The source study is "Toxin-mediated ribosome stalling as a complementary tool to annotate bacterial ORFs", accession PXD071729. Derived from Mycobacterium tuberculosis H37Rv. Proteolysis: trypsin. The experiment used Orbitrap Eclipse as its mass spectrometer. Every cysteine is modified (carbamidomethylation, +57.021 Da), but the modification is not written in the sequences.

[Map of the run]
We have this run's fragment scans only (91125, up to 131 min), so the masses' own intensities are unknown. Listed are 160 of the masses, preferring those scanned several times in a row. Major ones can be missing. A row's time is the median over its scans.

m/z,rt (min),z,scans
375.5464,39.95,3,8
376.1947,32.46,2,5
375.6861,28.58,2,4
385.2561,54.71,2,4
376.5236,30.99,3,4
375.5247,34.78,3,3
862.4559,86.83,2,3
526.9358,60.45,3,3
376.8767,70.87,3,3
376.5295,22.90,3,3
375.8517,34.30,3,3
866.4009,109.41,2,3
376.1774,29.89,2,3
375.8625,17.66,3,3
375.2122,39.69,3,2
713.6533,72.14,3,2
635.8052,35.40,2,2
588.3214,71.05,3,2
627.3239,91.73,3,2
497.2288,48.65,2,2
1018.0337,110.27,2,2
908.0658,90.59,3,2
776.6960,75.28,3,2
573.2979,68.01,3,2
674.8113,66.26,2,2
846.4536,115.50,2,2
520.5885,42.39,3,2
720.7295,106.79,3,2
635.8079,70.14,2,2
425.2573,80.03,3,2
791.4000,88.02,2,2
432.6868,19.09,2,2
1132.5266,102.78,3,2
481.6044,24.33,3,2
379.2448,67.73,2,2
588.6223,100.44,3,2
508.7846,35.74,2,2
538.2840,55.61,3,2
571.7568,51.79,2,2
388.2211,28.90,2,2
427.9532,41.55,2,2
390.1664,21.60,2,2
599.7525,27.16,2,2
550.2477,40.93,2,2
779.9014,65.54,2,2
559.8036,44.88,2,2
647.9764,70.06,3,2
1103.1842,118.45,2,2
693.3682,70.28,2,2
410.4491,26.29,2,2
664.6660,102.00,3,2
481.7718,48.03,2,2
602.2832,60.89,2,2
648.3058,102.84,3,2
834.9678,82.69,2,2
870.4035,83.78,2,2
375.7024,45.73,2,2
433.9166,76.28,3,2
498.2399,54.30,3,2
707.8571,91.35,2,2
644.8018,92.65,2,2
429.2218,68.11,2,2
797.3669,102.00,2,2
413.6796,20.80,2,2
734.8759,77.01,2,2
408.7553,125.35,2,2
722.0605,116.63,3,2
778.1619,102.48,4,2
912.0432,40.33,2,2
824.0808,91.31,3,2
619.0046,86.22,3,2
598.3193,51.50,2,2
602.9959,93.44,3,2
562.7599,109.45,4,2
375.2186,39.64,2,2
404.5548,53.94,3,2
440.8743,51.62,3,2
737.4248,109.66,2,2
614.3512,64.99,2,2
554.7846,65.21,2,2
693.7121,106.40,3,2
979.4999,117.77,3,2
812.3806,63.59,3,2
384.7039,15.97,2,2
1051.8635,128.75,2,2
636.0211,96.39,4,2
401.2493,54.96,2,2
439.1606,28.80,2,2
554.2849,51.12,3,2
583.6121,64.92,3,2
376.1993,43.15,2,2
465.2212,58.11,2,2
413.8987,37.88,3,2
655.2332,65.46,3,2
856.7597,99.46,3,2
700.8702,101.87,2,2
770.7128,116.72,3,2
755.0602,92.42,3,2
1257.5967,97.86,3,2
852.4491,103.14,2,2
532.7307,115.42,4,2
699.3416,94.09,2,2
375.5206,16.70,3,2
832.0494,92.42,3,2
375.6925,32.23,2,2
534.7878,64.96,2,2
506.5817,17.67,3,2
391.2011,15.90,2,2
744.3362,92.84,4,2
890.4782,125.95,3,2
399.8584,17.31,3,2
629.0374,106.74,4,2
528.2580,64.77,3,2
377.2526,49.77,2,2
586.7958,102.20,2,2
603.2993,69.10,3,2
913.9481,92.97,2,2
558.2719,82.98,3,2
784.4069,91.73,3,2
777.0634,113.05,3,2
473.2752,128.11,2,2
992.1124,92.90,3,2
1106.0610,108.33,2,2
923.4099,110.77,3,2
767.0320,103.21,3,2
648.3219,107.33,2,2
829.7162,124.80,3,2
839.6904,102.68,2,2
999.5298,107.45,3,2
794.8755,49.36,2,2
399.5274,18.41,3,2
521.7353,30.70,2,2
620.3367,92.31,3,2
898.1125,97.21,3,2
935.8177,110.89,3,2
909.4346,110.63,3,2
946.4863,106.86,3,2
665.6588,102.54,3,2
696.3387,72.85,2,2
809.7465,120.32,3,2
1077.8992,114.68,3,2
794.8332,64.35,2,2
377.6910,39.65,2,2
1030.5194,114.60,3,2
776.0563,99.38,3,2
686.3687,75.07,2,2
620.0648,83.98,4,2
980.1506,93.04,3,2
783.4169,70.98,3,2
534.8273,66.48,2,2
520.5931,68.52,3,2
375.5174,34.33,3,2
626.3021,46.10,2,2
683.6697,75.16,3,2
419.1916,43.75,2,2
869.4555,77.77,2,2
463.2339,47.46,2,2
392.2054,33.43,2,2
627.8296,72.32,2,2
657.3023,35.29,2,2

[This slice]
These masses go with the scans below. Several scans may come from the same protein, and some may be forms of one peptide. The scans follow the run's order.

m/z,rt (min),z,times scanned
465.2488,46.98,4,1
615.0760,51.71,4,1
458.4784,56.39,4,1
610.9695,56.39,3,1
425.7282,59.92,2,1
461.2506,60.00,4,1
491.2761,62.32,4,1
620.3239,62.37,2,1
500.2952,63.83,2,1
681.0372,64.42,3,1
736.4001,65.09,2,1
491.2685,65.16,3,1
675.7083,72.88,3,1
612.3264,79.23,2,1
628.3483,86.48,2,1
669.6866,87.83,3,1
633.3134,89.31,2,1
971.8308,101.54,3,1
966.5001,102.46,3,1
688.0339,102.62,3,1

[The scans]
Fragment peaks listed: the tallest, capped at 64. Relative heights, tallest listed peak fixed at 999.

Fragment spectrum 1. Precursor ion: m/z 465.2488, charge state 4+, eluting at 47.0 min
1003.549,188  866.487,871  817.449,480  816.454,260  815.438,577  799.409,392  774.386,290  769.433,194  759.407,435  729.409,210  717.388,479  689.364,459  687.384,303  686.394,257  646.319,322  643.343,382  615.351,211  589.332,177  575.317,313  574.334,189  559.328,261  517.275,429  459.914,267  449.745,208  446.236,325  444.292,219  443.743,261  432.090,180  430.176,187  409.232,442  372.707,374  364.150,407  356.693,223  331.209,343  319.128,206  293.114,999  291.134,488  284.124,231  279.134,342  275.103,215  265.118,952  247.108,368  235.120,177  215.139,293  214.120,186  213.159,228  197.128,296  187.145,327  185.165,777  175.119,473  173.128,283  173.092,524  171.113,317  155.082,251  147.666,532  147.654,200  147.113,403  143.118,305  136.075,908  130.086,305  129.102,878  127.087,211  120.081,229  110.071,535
Explained peaks: 110.071 [imm H], 175.119 [y1+], 185.165 [a2+], 213.159 [b2+], 444.292 [y4+], 643.343 [y12++], 769.433 [y7+], 866.487 [y8+], 1003.549 [y9+]
Interpretation: IVVNM[Oxidation]GPQHPSTHGVLR, fairly confident, 90%
From: NADH-quinone oxidoreductase subunit D (nuoD, P9WJH5)

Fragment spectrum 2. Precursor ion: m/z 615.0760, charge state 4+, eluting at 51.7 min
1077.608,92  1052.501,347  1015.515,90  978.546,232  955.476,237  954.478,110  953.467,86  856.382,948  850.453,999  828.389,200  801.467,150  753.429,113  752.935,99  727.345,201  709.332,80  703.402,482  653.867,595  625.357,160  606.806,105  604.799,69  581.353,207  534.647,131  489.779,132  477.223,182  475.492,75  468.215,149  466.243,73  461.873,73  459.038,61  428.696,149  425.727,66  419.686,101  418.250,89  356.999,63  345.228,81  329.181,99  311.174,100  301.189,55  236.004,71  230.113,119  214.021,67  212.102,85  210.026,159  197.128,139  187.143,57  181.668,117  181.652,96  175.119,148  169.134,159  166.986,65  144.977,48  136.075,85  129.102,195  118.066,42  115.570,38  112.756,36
Explained peaks: 169.134 [internal-PV-CO], 175.119 [y1+], 197.128 [internal-PV], 212.102 [internal-GAT-H2O], 230.113 [internal-GAT], 329.181 [internal-VGAT], 345.228 [y3+], 419.686 [b8-H2O++], 425.727 [y8++], 428.696 [b8++], 466.243 [b4+], 468.215 [b9-H2O++], 477.223 [b9++], 489.779 [y9++], 534.647 [y16+++], 581.353 [y5+], 604.799 [b12++], 625.357 [y12++], 653.867 [y13++], 703.402 [y14++], 709.332 [b7-H2O+], 727.345 [b7+], 752.935 [y15++], 801.467 [y16++], 828.389 [a8+], 850.453 [y8+], 856.382 [b8+], 978.546 [y9+], 1052.501 [b10+], 1077.608 [y10+]
Interpretation: RPPDSSSEPVVGATVKPGDHVAVR, confident, 99%
From: ESX-1 secretion system protein EccE1 (eccE1, P9WJE9)

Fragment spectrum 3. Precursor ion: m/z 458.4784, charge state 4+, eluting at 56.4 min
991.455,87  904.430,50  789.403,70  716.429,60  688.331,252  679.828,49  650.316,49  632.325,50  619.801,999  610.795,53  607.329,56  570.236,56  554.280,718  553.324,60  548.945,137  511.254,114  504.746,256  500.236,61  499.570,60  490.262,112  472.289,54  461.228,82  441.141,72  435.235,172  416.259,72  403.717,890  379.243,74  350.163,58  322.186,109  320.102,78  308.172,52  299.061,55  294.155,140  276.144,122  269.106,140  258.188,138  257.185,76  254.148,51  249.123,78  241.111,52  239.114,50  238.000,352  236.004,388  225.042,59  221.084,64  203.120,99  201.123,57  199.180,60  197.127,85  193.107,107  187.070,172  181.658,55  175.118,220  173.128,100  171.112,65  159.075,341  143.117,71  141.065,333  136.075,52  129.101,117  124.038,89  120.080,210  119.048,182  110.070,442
Explained peaks: 110.070 [imm H], 136.075 [imm Y], 143.117 [internal-LG-CO], 159.075 [a2+], 171.112 [internal-LG], 175.118 [y1+], 187.070 [b2+], 241.111 [internal-HM-CO], 269.106 [internal-HM], 294.155 [internal-GVH], 403.717 [y7++], 435.235 [y3+], 461.228 [y8++], 504.746 [y9++], 511.254 [y14+++], 548.945 [y15+++], 554.280 [y10++], 610.795 [y11-H2O++], 619.801 [y11++], 688.331 [y12++], 789.403 [y7-NH3+], 904.430 [y8-NH3+], 991.455 [y9-NH3+]
Interpretation: GELGVHMVSDGGTRPYR, confident, 99%
From: NADH-quinone oxidoreductase subunit D (nuoD, P9WJH5)

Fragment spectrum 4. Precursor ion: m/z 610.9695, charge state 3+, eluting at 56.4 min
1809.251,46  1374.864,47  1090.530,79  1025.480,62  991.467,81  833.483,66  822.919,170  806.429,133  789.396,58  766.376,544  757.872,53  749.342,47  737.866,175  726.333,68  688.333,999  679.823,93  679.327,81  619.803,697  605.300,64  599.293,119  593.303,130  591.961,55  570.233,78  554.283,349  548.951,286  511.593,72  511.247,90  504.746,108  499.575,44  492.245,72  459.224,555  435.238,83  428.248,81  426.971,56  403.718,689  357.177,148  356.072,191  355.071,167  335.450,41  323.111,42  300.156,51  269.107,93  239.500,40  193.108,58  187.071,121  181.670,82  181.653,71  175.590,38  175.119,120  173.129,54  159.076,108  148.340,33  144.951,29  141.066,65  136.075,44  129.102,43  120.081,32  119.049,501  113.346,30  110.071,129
Same neutral mass as scan 3, at another charge and at about the same time. Shared peaks include scan 3's y1+, y3+, y7++, y9++, y10++, y11++, y12++ and y15+++.
Explained peaks: 110.071 [imm H], 136.075 [imm Y], 159.076 [a2+], 175.119 [y1+], 187.071 [b2+], 269.107 [internal-HM], 300.156 [b3+], 357.177 [b4+], 403.718 [y7++], 435.238 [y3+], 504.746 [y9++], 548.951 [y15+++], 554.283 [y10++], 591.961 [y16+++], 593.303 [b6+], 605.300 [precursor-NH3+++], 619.803 [y11++], 679.327 [y12-H2O++], 679.823 [y12-NH3++], 688.333 [y12++], 737.866 [y13++], 766.376 [y14++], 789.396 [y7-NH3+], 806.429 [y7+], 822.919 [y15++], 991.467 [y9-NH3+], 1025.480 [b10+], 1090.530 [y10-NH3+]
Interpretation: GELGVHMVSDGGTRPYR, confident, 99%
From: NADH-quinone oxidoreductase subunit D (nuoD, P9WJH5)

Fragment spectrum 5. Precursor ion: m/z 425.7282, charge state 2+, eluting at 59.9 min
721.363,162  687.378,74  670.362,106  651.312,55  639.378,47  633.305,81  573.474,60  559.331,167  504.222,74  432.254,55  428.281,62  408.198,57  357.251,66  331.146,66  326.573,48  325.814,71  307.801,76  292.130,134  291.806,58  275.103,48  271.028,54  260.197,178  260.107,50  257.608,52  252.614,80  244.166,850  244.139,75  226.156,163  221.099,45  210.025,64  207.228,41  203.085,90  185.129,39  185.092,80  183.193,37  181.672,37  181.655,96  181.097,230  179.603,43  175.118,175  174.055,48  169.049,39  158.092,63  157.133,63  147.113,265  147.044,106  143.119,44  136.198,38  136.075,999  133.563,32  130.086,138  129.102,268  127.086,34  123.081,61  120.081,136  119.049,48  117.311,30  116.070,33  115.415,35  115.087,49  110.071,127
Explained peaks: 129.102 [y1-H2O+], 130.086 [y1-NH3+], 136.075 [imm Y], 147.113 [y1+], 157.133 [internal-AL-CO], 185.129 [internal-AL], 203.085 [internal-MA], 226.156 [y2-H2O+], 244.166 [y2+], 260.107 [internal-QM], 275.103 [b2-NH3+], 292.130 [b2+], 331.146 [internal-QMA], 357.251 [y3+], 428.281 [y4+], 559.331 [y5+], 670.362 [y6-NH3+], 687.378 [y6+]
Interpretation: YQMALPK, confident, 99%
From: ESX-1 secretion system protein EccE1 (eccE1, P9WJE9)

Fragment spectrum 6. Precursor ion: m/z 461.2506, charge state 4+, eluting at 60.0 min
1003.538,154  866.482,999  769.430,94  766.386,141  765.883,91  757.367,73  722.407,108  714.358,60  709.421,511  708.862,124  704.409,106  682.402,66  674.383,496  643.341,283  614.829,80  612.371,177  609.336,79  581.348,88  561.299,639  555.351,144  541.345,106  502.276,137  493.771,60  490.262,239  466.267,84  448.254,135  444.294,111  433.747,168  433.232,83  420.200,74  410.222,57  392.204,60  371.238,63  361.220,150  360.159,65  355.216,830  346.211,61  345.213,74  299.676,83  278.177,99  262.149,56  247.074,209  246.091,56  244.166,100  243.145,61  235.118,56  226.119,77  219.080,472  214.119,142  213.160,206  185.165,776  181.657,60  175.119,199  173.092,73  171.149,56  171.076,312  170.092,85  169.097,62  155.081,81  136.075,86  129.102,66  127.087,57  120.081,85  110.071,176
Relative to scan 1, this peptide measures about 15.99 Da lighter. Shared peaks include scan 1's b2+, y1+, y4+, y7+, y8+, y9+ and y12++.
Explained peaks: 110.071 [imm H], 175.119 [y1+], 185.165 [a2+], 213.160 [b2+], 410.222 [y11+++], 420.200 [internal-GPQH], 433.747 [y8++], 444.294 [y4+], 502.276 [y9++], 581.348 [y5+], 614.829 [y11++], 643.341 [y12++], 682.402 [y6+], 708.862 [y13++], 757.367 [y14-NH3++], 765.883 [y14++], 766.386 [y14++ isotope], 769.430 [y7+], 866.482 [y8+], 1003.538 [y9+]
Interpretation: IVVNMGPQHPSTHGVLR, confident, 99%
From: NADH-quinone oxidoreductase subunit D (nuoD, P9WJH5)
Likely co-fragmented peptide: DMLAEVSR [z=2] - 247.074 [b2+], 262.149 [y2+], 360.159 [b3+], 361.220 [y3+], 490.262 [y4+], 561.299 [y5+], 674.383 [y6+]

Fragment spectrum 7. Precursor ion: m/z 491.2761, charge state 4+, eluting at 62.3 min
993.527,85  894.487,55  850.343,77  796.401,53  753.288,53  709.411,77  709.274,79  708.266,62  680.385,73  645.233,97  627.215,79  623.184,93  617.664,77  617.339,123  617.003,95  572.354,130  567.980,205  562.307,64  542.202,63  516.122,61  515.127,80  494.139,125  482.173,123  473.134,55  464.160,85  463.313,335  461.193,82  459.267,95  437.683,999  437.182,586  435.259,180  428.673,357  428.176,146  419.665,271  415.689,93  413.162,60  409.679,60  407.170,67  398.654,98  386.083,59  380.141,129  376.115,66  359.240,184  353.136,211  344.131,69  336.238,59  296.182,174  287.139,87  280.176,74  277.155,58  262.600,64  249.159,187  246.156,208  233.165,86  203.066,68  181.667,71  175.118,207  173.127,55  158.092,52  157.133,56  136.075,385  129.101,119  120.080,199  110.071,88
Explained peaks: 110.071 [imm H], 120.080 [imm F], 158.092 [y1-NH3+], 175.118 [y1+], 233.165 [a2+], 459.267 [y4+], 567.980 [y16+++], 572.354 [y5+], 617.003 [y17+++], 617.339 [y17+++ isotope], 709.411 [y6+], 894.487 [y8+]
Interpretation: LFGGQRPALQGQHLVANR, fairly confident, 90%
From: ESX-1 secretion system protein EccE1 (eccE1, P9WJE9)

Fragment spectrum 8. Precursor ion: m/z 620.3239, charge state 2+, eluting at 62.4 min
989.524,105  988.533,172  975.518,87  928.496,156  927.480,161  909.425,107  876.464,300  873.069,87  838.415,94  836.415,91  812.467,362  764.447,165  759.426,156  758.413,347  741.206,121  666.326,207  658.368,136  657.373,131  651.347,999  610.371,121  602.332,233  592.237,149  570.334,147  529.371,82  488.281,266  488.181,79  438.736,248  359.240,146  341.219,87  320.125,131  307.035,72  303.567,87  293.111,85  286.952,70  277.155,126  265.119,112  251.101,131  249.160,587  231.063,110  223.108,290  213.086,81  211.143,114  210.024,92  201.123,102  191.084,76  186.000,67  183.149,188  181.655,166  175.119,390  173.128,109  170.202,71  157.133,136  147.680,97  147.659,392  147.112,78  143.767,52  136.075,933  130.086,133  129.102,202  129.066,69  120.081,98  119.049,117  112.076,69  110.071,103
Explained peaks: 136.075 [imm Y], 173.128 [a2+], 175.119 [y1+], 201.123 [b2+], 438.736 [y8++], 666.326 [y6+], 812.467 [y8-CH4SO+], 876.464 [y8+], 909.425 [b8+]
Interpretation: VTYPLSTM[Oxidation]VGR, fairly confident, 95%
From: 2'-acyl-2-O-sulfo-trehalose (hydroxy)phthioceranyltransferase PapA1 (papA1, P9WIK9)

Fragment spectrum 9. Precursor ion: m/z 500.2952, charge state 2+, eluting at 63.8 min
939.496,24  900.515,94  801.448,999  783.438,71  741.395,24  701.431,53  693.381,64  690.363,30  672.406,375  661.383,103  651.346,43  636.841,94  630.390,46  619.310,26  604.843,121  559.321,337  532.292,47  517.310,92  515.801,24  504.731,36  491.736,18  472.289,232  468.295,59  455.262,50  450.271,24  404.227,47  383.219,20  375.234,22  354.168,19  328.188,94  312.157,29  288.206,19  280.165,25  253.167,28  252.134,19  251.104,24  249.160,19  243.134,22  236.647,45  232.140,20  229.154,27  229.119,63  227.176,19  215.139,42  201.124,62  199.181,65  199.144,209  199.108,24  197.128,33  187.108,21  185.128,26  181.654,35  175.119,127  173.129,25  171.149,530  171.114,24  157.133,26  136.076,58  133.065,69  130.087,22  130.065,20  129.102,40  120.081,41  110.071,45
Explained peaks: 171.149 [a2+], 173.129 [internal-LS-CO], 175.119 [y1+], 199.144 [b2+], 201.124 [internal-LS], 215.139 [internal-EL-CO], 229.119 [internal-VE], 236.647 [y4++], 243.134 [internal-EL], 280.165 [y5++], 288.206 [y2+], 328.188 [b3+], 375.234 [y3+], 455.262 [y4-NH3+], 472.289 [y4+], 559.321 [y5+], 672.406 [y6+], 783.438 [y7-H2O+], 801.448 [y7+], 900.515 [y8+]
Interpretation: VVELSPSLR, confident, 99%
From: 2'-acyl-2-O-sulfo-trehalose (hydroxy)phthioceranyltransferase PapA1 (papA1, P9WIK9)

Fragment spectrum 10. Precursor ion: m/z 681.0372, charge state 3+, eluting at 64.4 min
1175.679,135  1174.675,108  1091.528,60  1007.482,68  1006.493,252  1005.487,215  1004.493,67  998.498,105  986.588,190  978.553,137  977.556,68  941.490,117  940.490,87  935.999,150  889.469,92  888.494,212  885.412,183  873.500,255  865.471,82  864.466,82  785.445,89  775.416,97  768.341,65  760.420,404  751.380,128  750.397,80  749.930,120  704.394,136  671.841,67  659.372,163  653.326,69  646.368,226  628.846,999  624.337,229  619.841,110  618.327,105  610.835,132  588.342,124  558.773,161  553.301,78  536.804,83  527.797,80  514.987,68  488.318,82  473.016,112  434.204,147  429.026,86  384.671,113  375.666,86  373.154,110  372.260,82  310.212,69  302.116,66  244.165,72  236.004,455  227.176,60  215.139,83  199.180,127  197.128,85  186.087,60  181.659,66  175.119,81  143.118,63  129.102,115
Explained peaks: 129.102 [y1-H2O+], 143.118 [a2+], 244.165 [y2+], 372.260 [y3+], 624.337 [y18+++], 659.372 [y6+], 749.930 [y14++], 760.420 [y7+], 785.445 [y15++], 873.500 [y8+], 935.999 [y18++], 986.588 [y9+]
Interpretation: VAPGM[Oxidation]APQSTVLLTTADKPK, fairly confident, 90%
From: ESX-1 secretion system protein EccE1 (eccE1, P9WJE9)

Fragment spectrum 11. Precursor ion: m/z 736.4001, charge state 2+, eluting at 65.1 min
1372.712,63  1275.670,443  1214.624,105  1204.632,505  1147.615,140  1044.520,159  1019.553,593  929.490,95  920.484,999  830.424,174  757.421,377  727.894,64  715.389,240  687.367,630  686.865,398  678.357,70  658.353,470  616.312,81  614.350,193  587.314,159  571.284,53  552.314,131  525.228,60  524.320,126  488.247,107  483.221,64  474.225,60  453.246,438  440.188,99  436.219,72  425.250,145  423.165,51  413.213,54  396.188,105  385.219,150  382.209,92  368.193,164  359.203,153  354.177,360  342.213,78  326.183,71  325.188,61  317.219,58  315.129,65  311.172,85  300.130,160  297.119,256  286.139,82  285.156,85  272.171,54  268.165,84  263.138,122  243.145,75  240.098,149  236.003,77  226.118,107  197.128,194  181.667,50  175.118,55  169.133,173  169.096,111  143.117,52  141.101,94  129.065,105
Explained peaks: 129.065 [internal-AG], 141.101 [internal-PA-CO], 169.096 [internal-PA], 169.133 [a2+], 175.118 [y1+], 197.128 [b2+], 226.118 [internal-PAG], 263.138 [internal-VY], 268.165 [b3+], 272.171 [y2+], 285.156 [internal-GQV], 325.188 [b4+], 354.177 [internal-PAGQ], 359.203 [y3+], 425.250 [a5+], 436.219 [b5-NH3+], 453.246 [b5+], 488.247 [y4+], 524.320 [a6+], 552.314 [b6+], 587.314 [y5+], 616.312 [internal-PAGQVY], 658.353 [y6+], 678.357 [y13-NH3++], 686.865 [y13++], 687.367 [y13++ isotope], 757.421 [y7+], 920.484 [y8+], 1019.553 [y9+], 1147.615 [y10+], 1204.632 [y11+], 1275.670 [y12+], 1372.712 [y13+]
Interpretation: VPAGQVYVAVESPR, confident, 99%
From: NADH-quinone oxidoreductase subunit D (nuoD, P9WJH5)

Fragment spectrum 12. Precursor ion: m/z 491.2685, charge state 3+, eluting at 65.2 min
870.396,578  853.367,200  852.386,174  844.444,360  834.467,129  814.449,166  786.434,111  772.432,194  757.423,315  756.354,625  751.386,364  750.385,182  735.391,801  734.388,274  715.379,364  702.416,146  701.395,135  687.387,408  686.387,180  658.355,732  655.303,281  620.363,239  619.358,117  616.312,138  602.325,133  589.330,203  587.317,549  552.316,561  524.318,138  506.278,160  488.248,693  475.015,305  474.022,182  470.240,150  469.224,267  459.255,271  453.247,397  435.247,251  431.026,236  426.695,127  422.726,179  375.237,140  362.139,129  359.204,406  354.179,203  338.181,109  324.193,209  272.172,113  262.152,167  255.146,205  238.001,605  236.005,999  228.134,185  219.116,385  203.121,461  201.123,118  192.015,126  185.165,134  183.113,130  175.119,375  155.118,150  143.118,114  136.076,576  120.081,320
Same neutral mass as scan 11, at another charge and at about the same time. Recurring here: scan 11's b6+, y1+, y2+, y3+, y4+, y5+, y6+ and y7+.
Explained peaks: 136.076 [imm Y], 175.119 [y1+], 255.146 [y2-NH3+], 272.172 [y2+], 354.179 [internal-PAGQ], 359.204 [y3+], 453.247 [b5+], 470.240 [y4-H2O+], 488.248 [y4+], 524.318 [a6+], 552.316 [b6+], 587.317 [y5+], 616.312 [internal-PAGQVY], 658.355 [y6+], 687.387 [a7+], 715.379 [b7+], 757.423 [y7+], 814.449 [b8+]
Interpretation: VPAGQVYVAVESPR, confident, 99%
From: NADH-quinone oxidoreductase subunit D (nuoD, P9WJH5)
Likely co-fragmented peptide: M[Oxidation]VDLMISR [z=2] - 262.152 [y2+], 362.139 [b3+], 375.237 [y3+], 506.278 [y4+], 619.358 [y5+], 734.388 [y6+]

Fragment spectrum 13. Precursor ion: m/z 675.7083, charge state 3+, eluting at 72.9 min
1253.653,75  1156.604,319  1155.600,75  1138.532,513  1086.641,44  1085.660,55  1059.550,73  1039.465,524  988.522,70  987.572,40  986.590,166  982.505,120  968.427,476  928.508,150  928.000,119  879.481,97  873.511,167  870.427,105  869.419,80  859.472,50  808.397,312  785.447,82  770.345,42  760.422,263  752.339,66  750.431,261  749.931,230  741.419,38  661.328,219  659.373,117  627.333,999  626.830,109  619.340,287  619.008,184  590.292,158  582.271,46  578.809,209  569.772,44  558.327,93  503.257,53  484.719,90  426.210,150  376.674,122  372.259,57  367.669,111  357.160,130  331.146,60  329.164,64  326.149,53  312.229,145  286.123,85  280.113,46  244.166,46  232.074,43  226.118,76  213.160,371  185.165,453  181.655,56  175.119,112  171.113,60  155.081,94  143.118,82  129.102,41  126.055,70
Compared with scan 10, this peptide measures about 15.99 Da lighter. Recurring here: scan 10's y2+, y3+, y6+, y7+, y8+, y9+, y14++ and y15++. Shifted by that mass, divided by the ion's charge: scan 10's y18++ to 928.000, y18+++ to 619.008.
Explained peaks: 129.102 [y1-H2O+], 143.118 [a2+], 171.113 [b2+], 244.166 [y2+], 372.259 [y3+], 558.327 [y5+], 619.008 [y18+++], 619.340 [y18+++ isotope], 659.373 [y6+], 741.419 [y14-NH3++], 749.931 [y14++], 750.431 [y14++ isotope], 760.422 [y7+], 785.447 [y15++], 873.511 [y8+], 879.481 [y17++], 928.000 [y18++], 928.508 [y18++ isotope], 986.590 [y9+], 1085.660 [y10+]
Interpretation: VAPGMAPQSTVLLTTADKPK, confident, 99%
From: ESX-1 secretion system protein EccE1 (eccE1, P9WJE9)
Likely co-fragmented peptide: VIVACFASNVDR [z=2] - 175.119 [y1+], 213.160 [b2+], 312.229 [b3+], 503.257 [y4+], 590.292 [y5+], 661.328 [y6+], 808.397 [y7+], 968.427 [y8+], 1039.465 [y9+], 1138.532 [y10+]

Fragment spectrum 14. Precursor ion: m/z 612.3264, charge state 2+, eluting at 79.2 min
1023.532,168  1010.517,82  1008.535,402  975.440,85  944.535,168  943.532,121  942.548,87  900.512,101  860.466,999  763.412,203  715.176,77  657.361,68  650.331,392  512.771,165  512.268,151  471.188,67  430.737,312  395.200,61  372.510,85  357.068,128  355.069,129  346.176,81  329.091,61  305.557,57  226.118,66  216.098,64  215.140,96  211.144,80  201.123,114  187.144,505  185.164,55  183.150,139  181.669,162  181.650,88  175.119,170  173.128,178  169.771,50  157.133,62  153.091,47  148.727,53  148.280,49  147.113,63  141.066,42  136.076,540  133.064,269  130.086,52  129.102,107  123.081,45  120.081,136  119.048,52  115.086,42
Against scan 8, the neutral mass is about 15.99 Da lighter. Recurring here: that scan's b2+ and y1+. Shifted by that mass, divided by the ion's charge: that scan's y6+ to 650.331, y8+ to 860.466, y8++ to 430.737.
Explained peaks: 136.076 [imm Y], 173.128 [a2+], 175.119 [y1+], 183.150 [internal-PL-CO], 201.123 [b2+], 211.144 [internal-PL], 346.176 [b3-H2O+], 430.737 [y8++], 512.268 [y9++], 512.771 [y9++ isotope], 650.331 [y6+], 763.412 [y7+], 860.466 [y8+], 1023.532 [y9+]
Interpretation: VTYPLSTMVGR, confident, 99%
From: 2'-acyl-2-O-sulfo-trehalose (hydroxy)phthioceranyltransferase PapA1 (papA1, P9WIK9)

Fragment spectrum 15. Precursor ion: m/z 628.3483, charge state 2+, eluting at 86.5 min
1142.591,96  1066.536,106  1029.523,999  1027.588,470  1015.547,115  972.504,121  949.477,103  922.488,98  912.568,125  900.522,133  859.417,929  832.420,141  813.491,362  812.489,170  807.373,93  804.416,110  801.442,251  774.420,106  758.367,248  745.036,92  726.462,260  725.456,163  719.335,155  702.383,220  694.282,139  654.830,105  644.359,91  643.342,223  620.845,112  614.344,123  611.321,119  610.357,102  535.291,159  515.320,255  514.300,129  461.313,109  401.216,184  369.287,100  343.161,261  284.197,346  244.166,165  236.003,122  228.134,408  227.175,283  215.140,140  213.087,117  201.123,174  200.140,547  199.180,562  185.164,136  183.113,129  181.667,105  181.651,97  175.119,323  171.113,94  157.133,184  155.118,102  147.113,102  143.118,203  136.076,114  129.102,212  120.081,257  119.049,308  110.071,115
Explained peaks: 175.119 [y1+], 199.180 [a2+], 227.175 [b2+], 284.197 [b3+], 401.216 [y3+], 514.300 [y4+], 643.342 [y5+], 758.367 [y6+], 859.417 [y7+], 972.504 [y8+], 1029.523 [y9+]
Interpretation: LLGITDEIPER, confident, 99%
From: NADH-quinone oxidoreductase subunit D (nuoD, P9WJH5)
Likely co-fragmented peptide: NLDVSPLPSLAK [z=2] - 147.113 [y1+], 228.134 [b2+], 343.161 [b3+], 515.320 [y5+], 725.456 [y7+], 812.489 [y8+]

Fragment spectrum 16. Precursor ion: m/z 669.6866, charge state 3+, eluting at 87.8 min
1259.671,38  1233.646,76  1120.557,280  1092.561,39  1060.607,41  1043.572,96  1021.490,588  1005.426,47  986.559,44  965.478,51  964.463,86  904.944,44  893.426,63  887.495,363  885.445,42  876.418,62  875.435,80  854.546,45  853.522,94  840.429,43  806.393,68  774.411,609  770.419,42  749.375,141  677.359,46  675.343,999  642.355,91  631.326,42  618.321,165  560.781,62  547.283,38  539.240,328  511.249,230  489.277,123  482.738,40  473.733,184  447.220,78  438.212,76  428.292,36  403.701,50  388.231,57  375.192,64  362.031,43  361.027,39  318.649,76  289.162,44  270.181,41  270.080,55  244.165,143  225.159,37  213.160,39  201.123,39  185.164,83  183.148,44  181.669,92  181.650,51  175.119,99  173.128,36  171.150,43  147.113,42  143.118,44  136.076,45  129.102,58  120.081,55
Explained peaks: 173.128 [internal-TV-CO], 175.119 [y1+], 185.164 [internal-VL-CO], 201.123 [internal-TV], 213.160 [internal-VL], 270.181 [internal-GVL], 289.162 [y2+], 318.649 [b5++], 375.192 [b6++], 388.231 [y3+], 403.701 [b7++], 438.212 [b8-H2O++], 447.220 [b8++], 473.733 [b9-H2O++], 482.738 [b9++], 489.277 [y4+], 511.249 [b10++], 539.240 [b4+], 560.781 [b11++], 618.321 [y5+], 675.343 [y6+], 749.375 [b6+], 774.411 [y7+], 806.393 [b7+], 887.495 [y8+], 893.426 [b8+], 964.463 [b9+], 986.559 [y9+], 1021.490 [b10+], 1092.561 [a11+], 1120.557 [b11+], 1233.646 [b12+]
Interpretation: HCQLPIGSAGVLVGETVNR, confident, 99%
From: ESX-1 secretion system protein EccE1 (eccE1, P9WJE9)

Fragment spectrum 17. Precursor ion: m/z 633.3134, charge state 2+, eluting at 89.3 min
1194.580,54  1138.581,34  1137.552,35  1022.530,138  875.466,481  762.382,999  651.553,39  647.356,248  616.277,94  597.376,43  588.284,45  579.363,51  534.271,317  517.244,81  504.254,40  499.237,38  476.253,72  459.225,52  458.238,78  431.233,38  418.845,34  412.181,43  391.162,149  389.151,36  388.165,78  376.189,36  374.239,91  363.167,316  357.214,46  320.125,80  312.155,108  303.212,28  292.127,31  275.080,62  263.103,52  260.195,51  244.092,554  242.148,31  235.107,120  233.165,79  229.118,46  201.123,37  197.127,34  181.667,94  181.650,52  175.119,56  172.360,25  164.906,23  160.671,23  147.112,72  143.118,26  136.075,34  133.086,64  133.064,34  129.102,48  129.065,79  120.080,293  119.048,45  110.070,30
Explained peaks: 120.080 [imm F], 129.065 [b2+], 129.102 [y1-H2O+], 147.112 [y1+], 201.123 [internal-ID-CO], 229.118 [internal-ID], 235.107 [internal-DF-CO], 244.092 [b3+], 260.195 [y2+], 263.103 [internal-DF], 275.080 [internal-CN], 320.125 [internal-GDF], 357.214 [y3-NH3+], 363.167 [a4+], 374.239 [y3+], 376.189 [internal-DFI], 388.165 [internal-ICN], 389.151 [internal-DIC], 391.162 [b4+], 476.253 [a5+], 504.254 [b5+], 517.244 [y4-NH3+], 534.271 [y4+], 647.356 [y5+], 762.382 [y6+], 875.466 [y7+], 1022.530 [y8+], 1137.552 [y9+], 1194.580 [y10+]
Interpretation: AGDFIDICNLK, confident, 99%
From: 2'-acyl-2-O-sulfo-trehalose (hydroxy)phthioceranyltransferase PapA1 (papA1, P9WIK9)

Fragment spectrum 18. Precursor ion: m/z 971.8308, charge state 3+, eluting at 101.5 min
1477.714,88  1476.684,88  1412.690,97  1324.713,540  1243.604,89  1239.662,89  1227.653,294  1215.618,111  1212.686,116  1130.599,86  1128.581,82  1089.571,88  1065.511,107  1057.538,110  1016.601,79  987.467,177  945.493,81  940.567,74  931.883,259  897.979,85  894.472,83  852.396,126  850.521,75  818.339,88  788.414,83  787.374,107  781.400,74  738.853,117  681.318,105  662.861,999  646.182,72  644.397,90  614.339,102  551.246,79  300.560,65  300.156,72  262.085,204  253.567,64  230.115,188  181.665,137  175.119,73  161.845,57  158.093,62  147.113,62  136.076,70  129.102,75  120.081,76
Explained peaks: 129.102 [y1-H2O+], 136.076 [imm Y], 147.113 [y1+], 262.085 [b2+], 614.339 [y12++], 644.397 [y6+], 662.861 [y13++], 738.853 [b14++], 852.396 [b7+], 945.493 [y19-H2O++], 1130.599 [y11+], 1215.618 [b12-H2O+], 1227.653 [y12+], 1324.713 [y13+], 1412.690 [b14-CH4SO+], 1476.684 [b14+]
Interpretation: M[Oxidation]NSAYIRPGGVAQDLPPNAATEIAEALK, fairly confident, 90%
From: NADH-quinone oxidoreductase subunit D (nuoD, P9WJH5)

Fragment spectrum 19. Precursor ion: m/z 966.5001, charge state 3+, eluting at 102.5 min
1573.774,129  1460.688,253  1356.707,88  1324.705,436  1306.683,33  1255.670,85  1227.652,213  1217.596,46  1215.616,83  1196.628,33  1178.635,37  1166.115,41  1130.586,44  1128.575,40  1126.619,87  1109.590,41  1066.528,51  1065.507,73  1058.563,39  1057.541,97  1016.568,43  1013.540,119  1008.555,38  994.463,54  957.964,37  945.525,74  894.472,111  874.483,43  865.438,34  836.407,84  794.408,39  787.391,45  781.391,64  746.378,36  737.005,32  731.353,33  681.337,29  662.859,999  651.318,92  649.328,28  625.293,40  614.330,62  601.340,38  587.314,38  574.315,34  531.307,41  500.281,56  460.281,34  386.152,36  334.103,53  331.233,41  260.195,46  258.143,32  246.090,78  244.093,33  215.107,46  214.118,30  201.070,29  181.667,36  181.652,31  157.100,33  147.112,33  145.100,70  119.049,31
Against scan 18, this peptide measures about 15.99 Da lighter. The peaks in common include scan 18's y1+, y12+, y12++, y13+ and y13++. Moved by the same mass: that scan's b2+ to 246.090, b7+ to 836.407, b14+ to 1460.688.
Explained peaks: 147.112 [y1+], 214.118 [internal-GGV], 244.093 [internal-QD], 246.090 [b2+], 260.195 [y2+], 331.233 [y3+], 386.152 [b4-H2O+], 460.281 [y4+], 531.307 [y5+], 614.330 [y12++], 662.859 [y13++], 787.391 [b15++], 836.407 [b7+], 874.483 [y8+], 945.525 [y9+], 1016.568 [y10+], 1109.590 [y22++], 1217.596 [b12+], 1227.652 [y12+], 1306.683 [y13-H2O+], 1324.705 [y13+], 1460.688 [b14+], 1573.774 [b15+]
Interpretation: MNSAYIRPGGVAQDLPPNAATEIAEALK, confident, 99%
From: NADH-quinone oxidoreductase subunit D (nuoD, P9WJH5)

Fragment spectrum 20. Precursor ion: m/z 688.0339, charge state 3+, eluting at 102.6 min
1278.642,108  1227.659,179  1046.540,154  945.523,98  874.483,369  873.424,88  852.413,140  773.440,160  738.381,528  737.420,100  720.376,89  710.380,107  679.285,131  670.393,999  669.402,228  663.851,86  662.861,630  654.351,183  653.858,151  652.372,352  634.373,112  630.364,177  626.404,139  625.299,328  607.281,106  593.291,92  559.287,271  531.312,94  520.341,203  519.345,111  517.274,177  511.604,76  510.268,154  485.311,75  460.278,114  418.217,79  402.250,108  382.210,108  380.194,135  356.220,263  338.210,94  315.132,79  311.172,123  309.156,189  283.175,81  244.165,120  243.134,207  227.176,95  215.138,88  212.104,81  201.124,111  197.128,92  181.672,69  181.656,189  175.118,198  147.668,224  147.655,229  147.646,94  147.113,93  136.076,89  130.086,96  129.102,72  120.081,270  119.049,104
Against scan 19, the neutral mass is about 835.40 Da lighter. The peaks in common include scan 19's y1+, y4+, y5+, y8+, y9+, y12+ and y13++. Moved by the same mass: that scan's b14+ to 625.299 (b7+ here), b15+ to 738.381 (b8+ here).
Explained peaks: 129.102 [y1-H2O+], 130.086 [y1-NH3+], 147.113 [y1+], 212.104 [b3+], 283.175 [a4+], 309.156 [internal-PPN], 311.172 [b4+], 315.132 [internal-AQD], 380.194 [internal-PPNA], 382.210 [b5+], 460.278 [y4+], 510.268 [b6+], 531.312 [y5+], 607.281 [b7-H2O+], 625.299 [b7+], 653.858 [y13-H2O++], 654.351 [y13-NH3++], 662.861 [y13++], 710.380 [a8+], 720.376 [b8-H2O+], 738.381 [b8+], 773.440 [y7+], 874.483 [y8+], 945.523 [y9+], 1227.659 [y12+]
Interpretation: PGGVAQDLPPNAATEIAEALK, confident, 99%
From: NADH-quinone oxidoreductase subunit D (nuoD, P9WJH5)

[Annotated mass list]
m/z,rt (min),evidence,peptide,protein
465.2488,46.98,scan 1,IVVNM[Oxidation]GPQHPSTHGVLR,nuoD
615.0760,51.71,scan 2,RPPDSSSEPVVGATVKPGDHVAVR,eccE1
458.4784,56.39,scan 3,GELGVHMVSDGGTRPYR,nuoD
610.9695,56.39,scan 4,GELGVHMVSDGGTRPYR,nuoD
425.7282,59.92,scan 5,YQMALPK,eccE1
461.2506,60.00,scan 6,IVVNMGPQHPSTHGVLR,nuoD
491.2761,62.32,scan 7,LFGGQRPALQGQHLVANR,eccE1
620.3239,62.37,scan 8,VTYPLSTM[Oxidation]VGR,papA1
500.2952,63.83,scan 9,VVELSPSLR,papA1
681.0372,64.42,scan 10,VAPGM[Oxidation]APQSTVLLTTADKPK,eccE1
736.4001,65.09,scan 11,VPAGQVYVAVESPR,nuoD
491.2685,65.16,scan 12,VPAGQVYVAVESPR,nuoD
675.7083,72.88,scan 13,VAPGMAPQSTVLLTTADKPK,eccE1
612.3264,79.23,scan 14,VTYPLSTMVGR,papA1
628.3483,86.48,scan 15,LLGITDEIPER,nuoD
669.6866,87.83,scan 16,HCQLPIGSAGVLVGETVNR,eccE1
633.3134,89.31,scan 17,AGDFIDICNLK,papA1
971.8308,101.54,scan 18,M[Oxidation]NSAYIRPGGVAQDLPPNAATEIAEALK,nuoD
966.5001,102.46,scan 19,MNSAYIRPGGVAQDLPPNAATEIAEALK,nuoD
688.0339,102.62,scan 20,PGGVAQDLPPNAATEIAEALK,nuoD

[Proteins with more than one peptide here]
- Scans 1, 3, 4, 6, 11, 12, 15, 18, 19 and 20: 6 peptides of NADH-quinone oxidoreductase subunit D (nuoD, P9WJH5). These scans cover residues 39-55, 117-127, 183-210 and 368-398 of its 440 residues.
- Scans 2, 5, 7, 10, 13 and 16: 5 peptides of ESX-1 secretion system protein EccE1 (eccE1, P9WJE9). These scans cover residues 73-96, 288-307, 315-351 and 456-462 of its 462 residues.
- Scans 8, 9, 14 and 17: 3 peptides of 2'-acyl-2-O-sulfo-trehalose (hydroxy)phthioceranyltransferase PapA1 (papA1, P9WIK9). These scans cover residues 367-375, 414-424 and 491-501 of its 511 residues.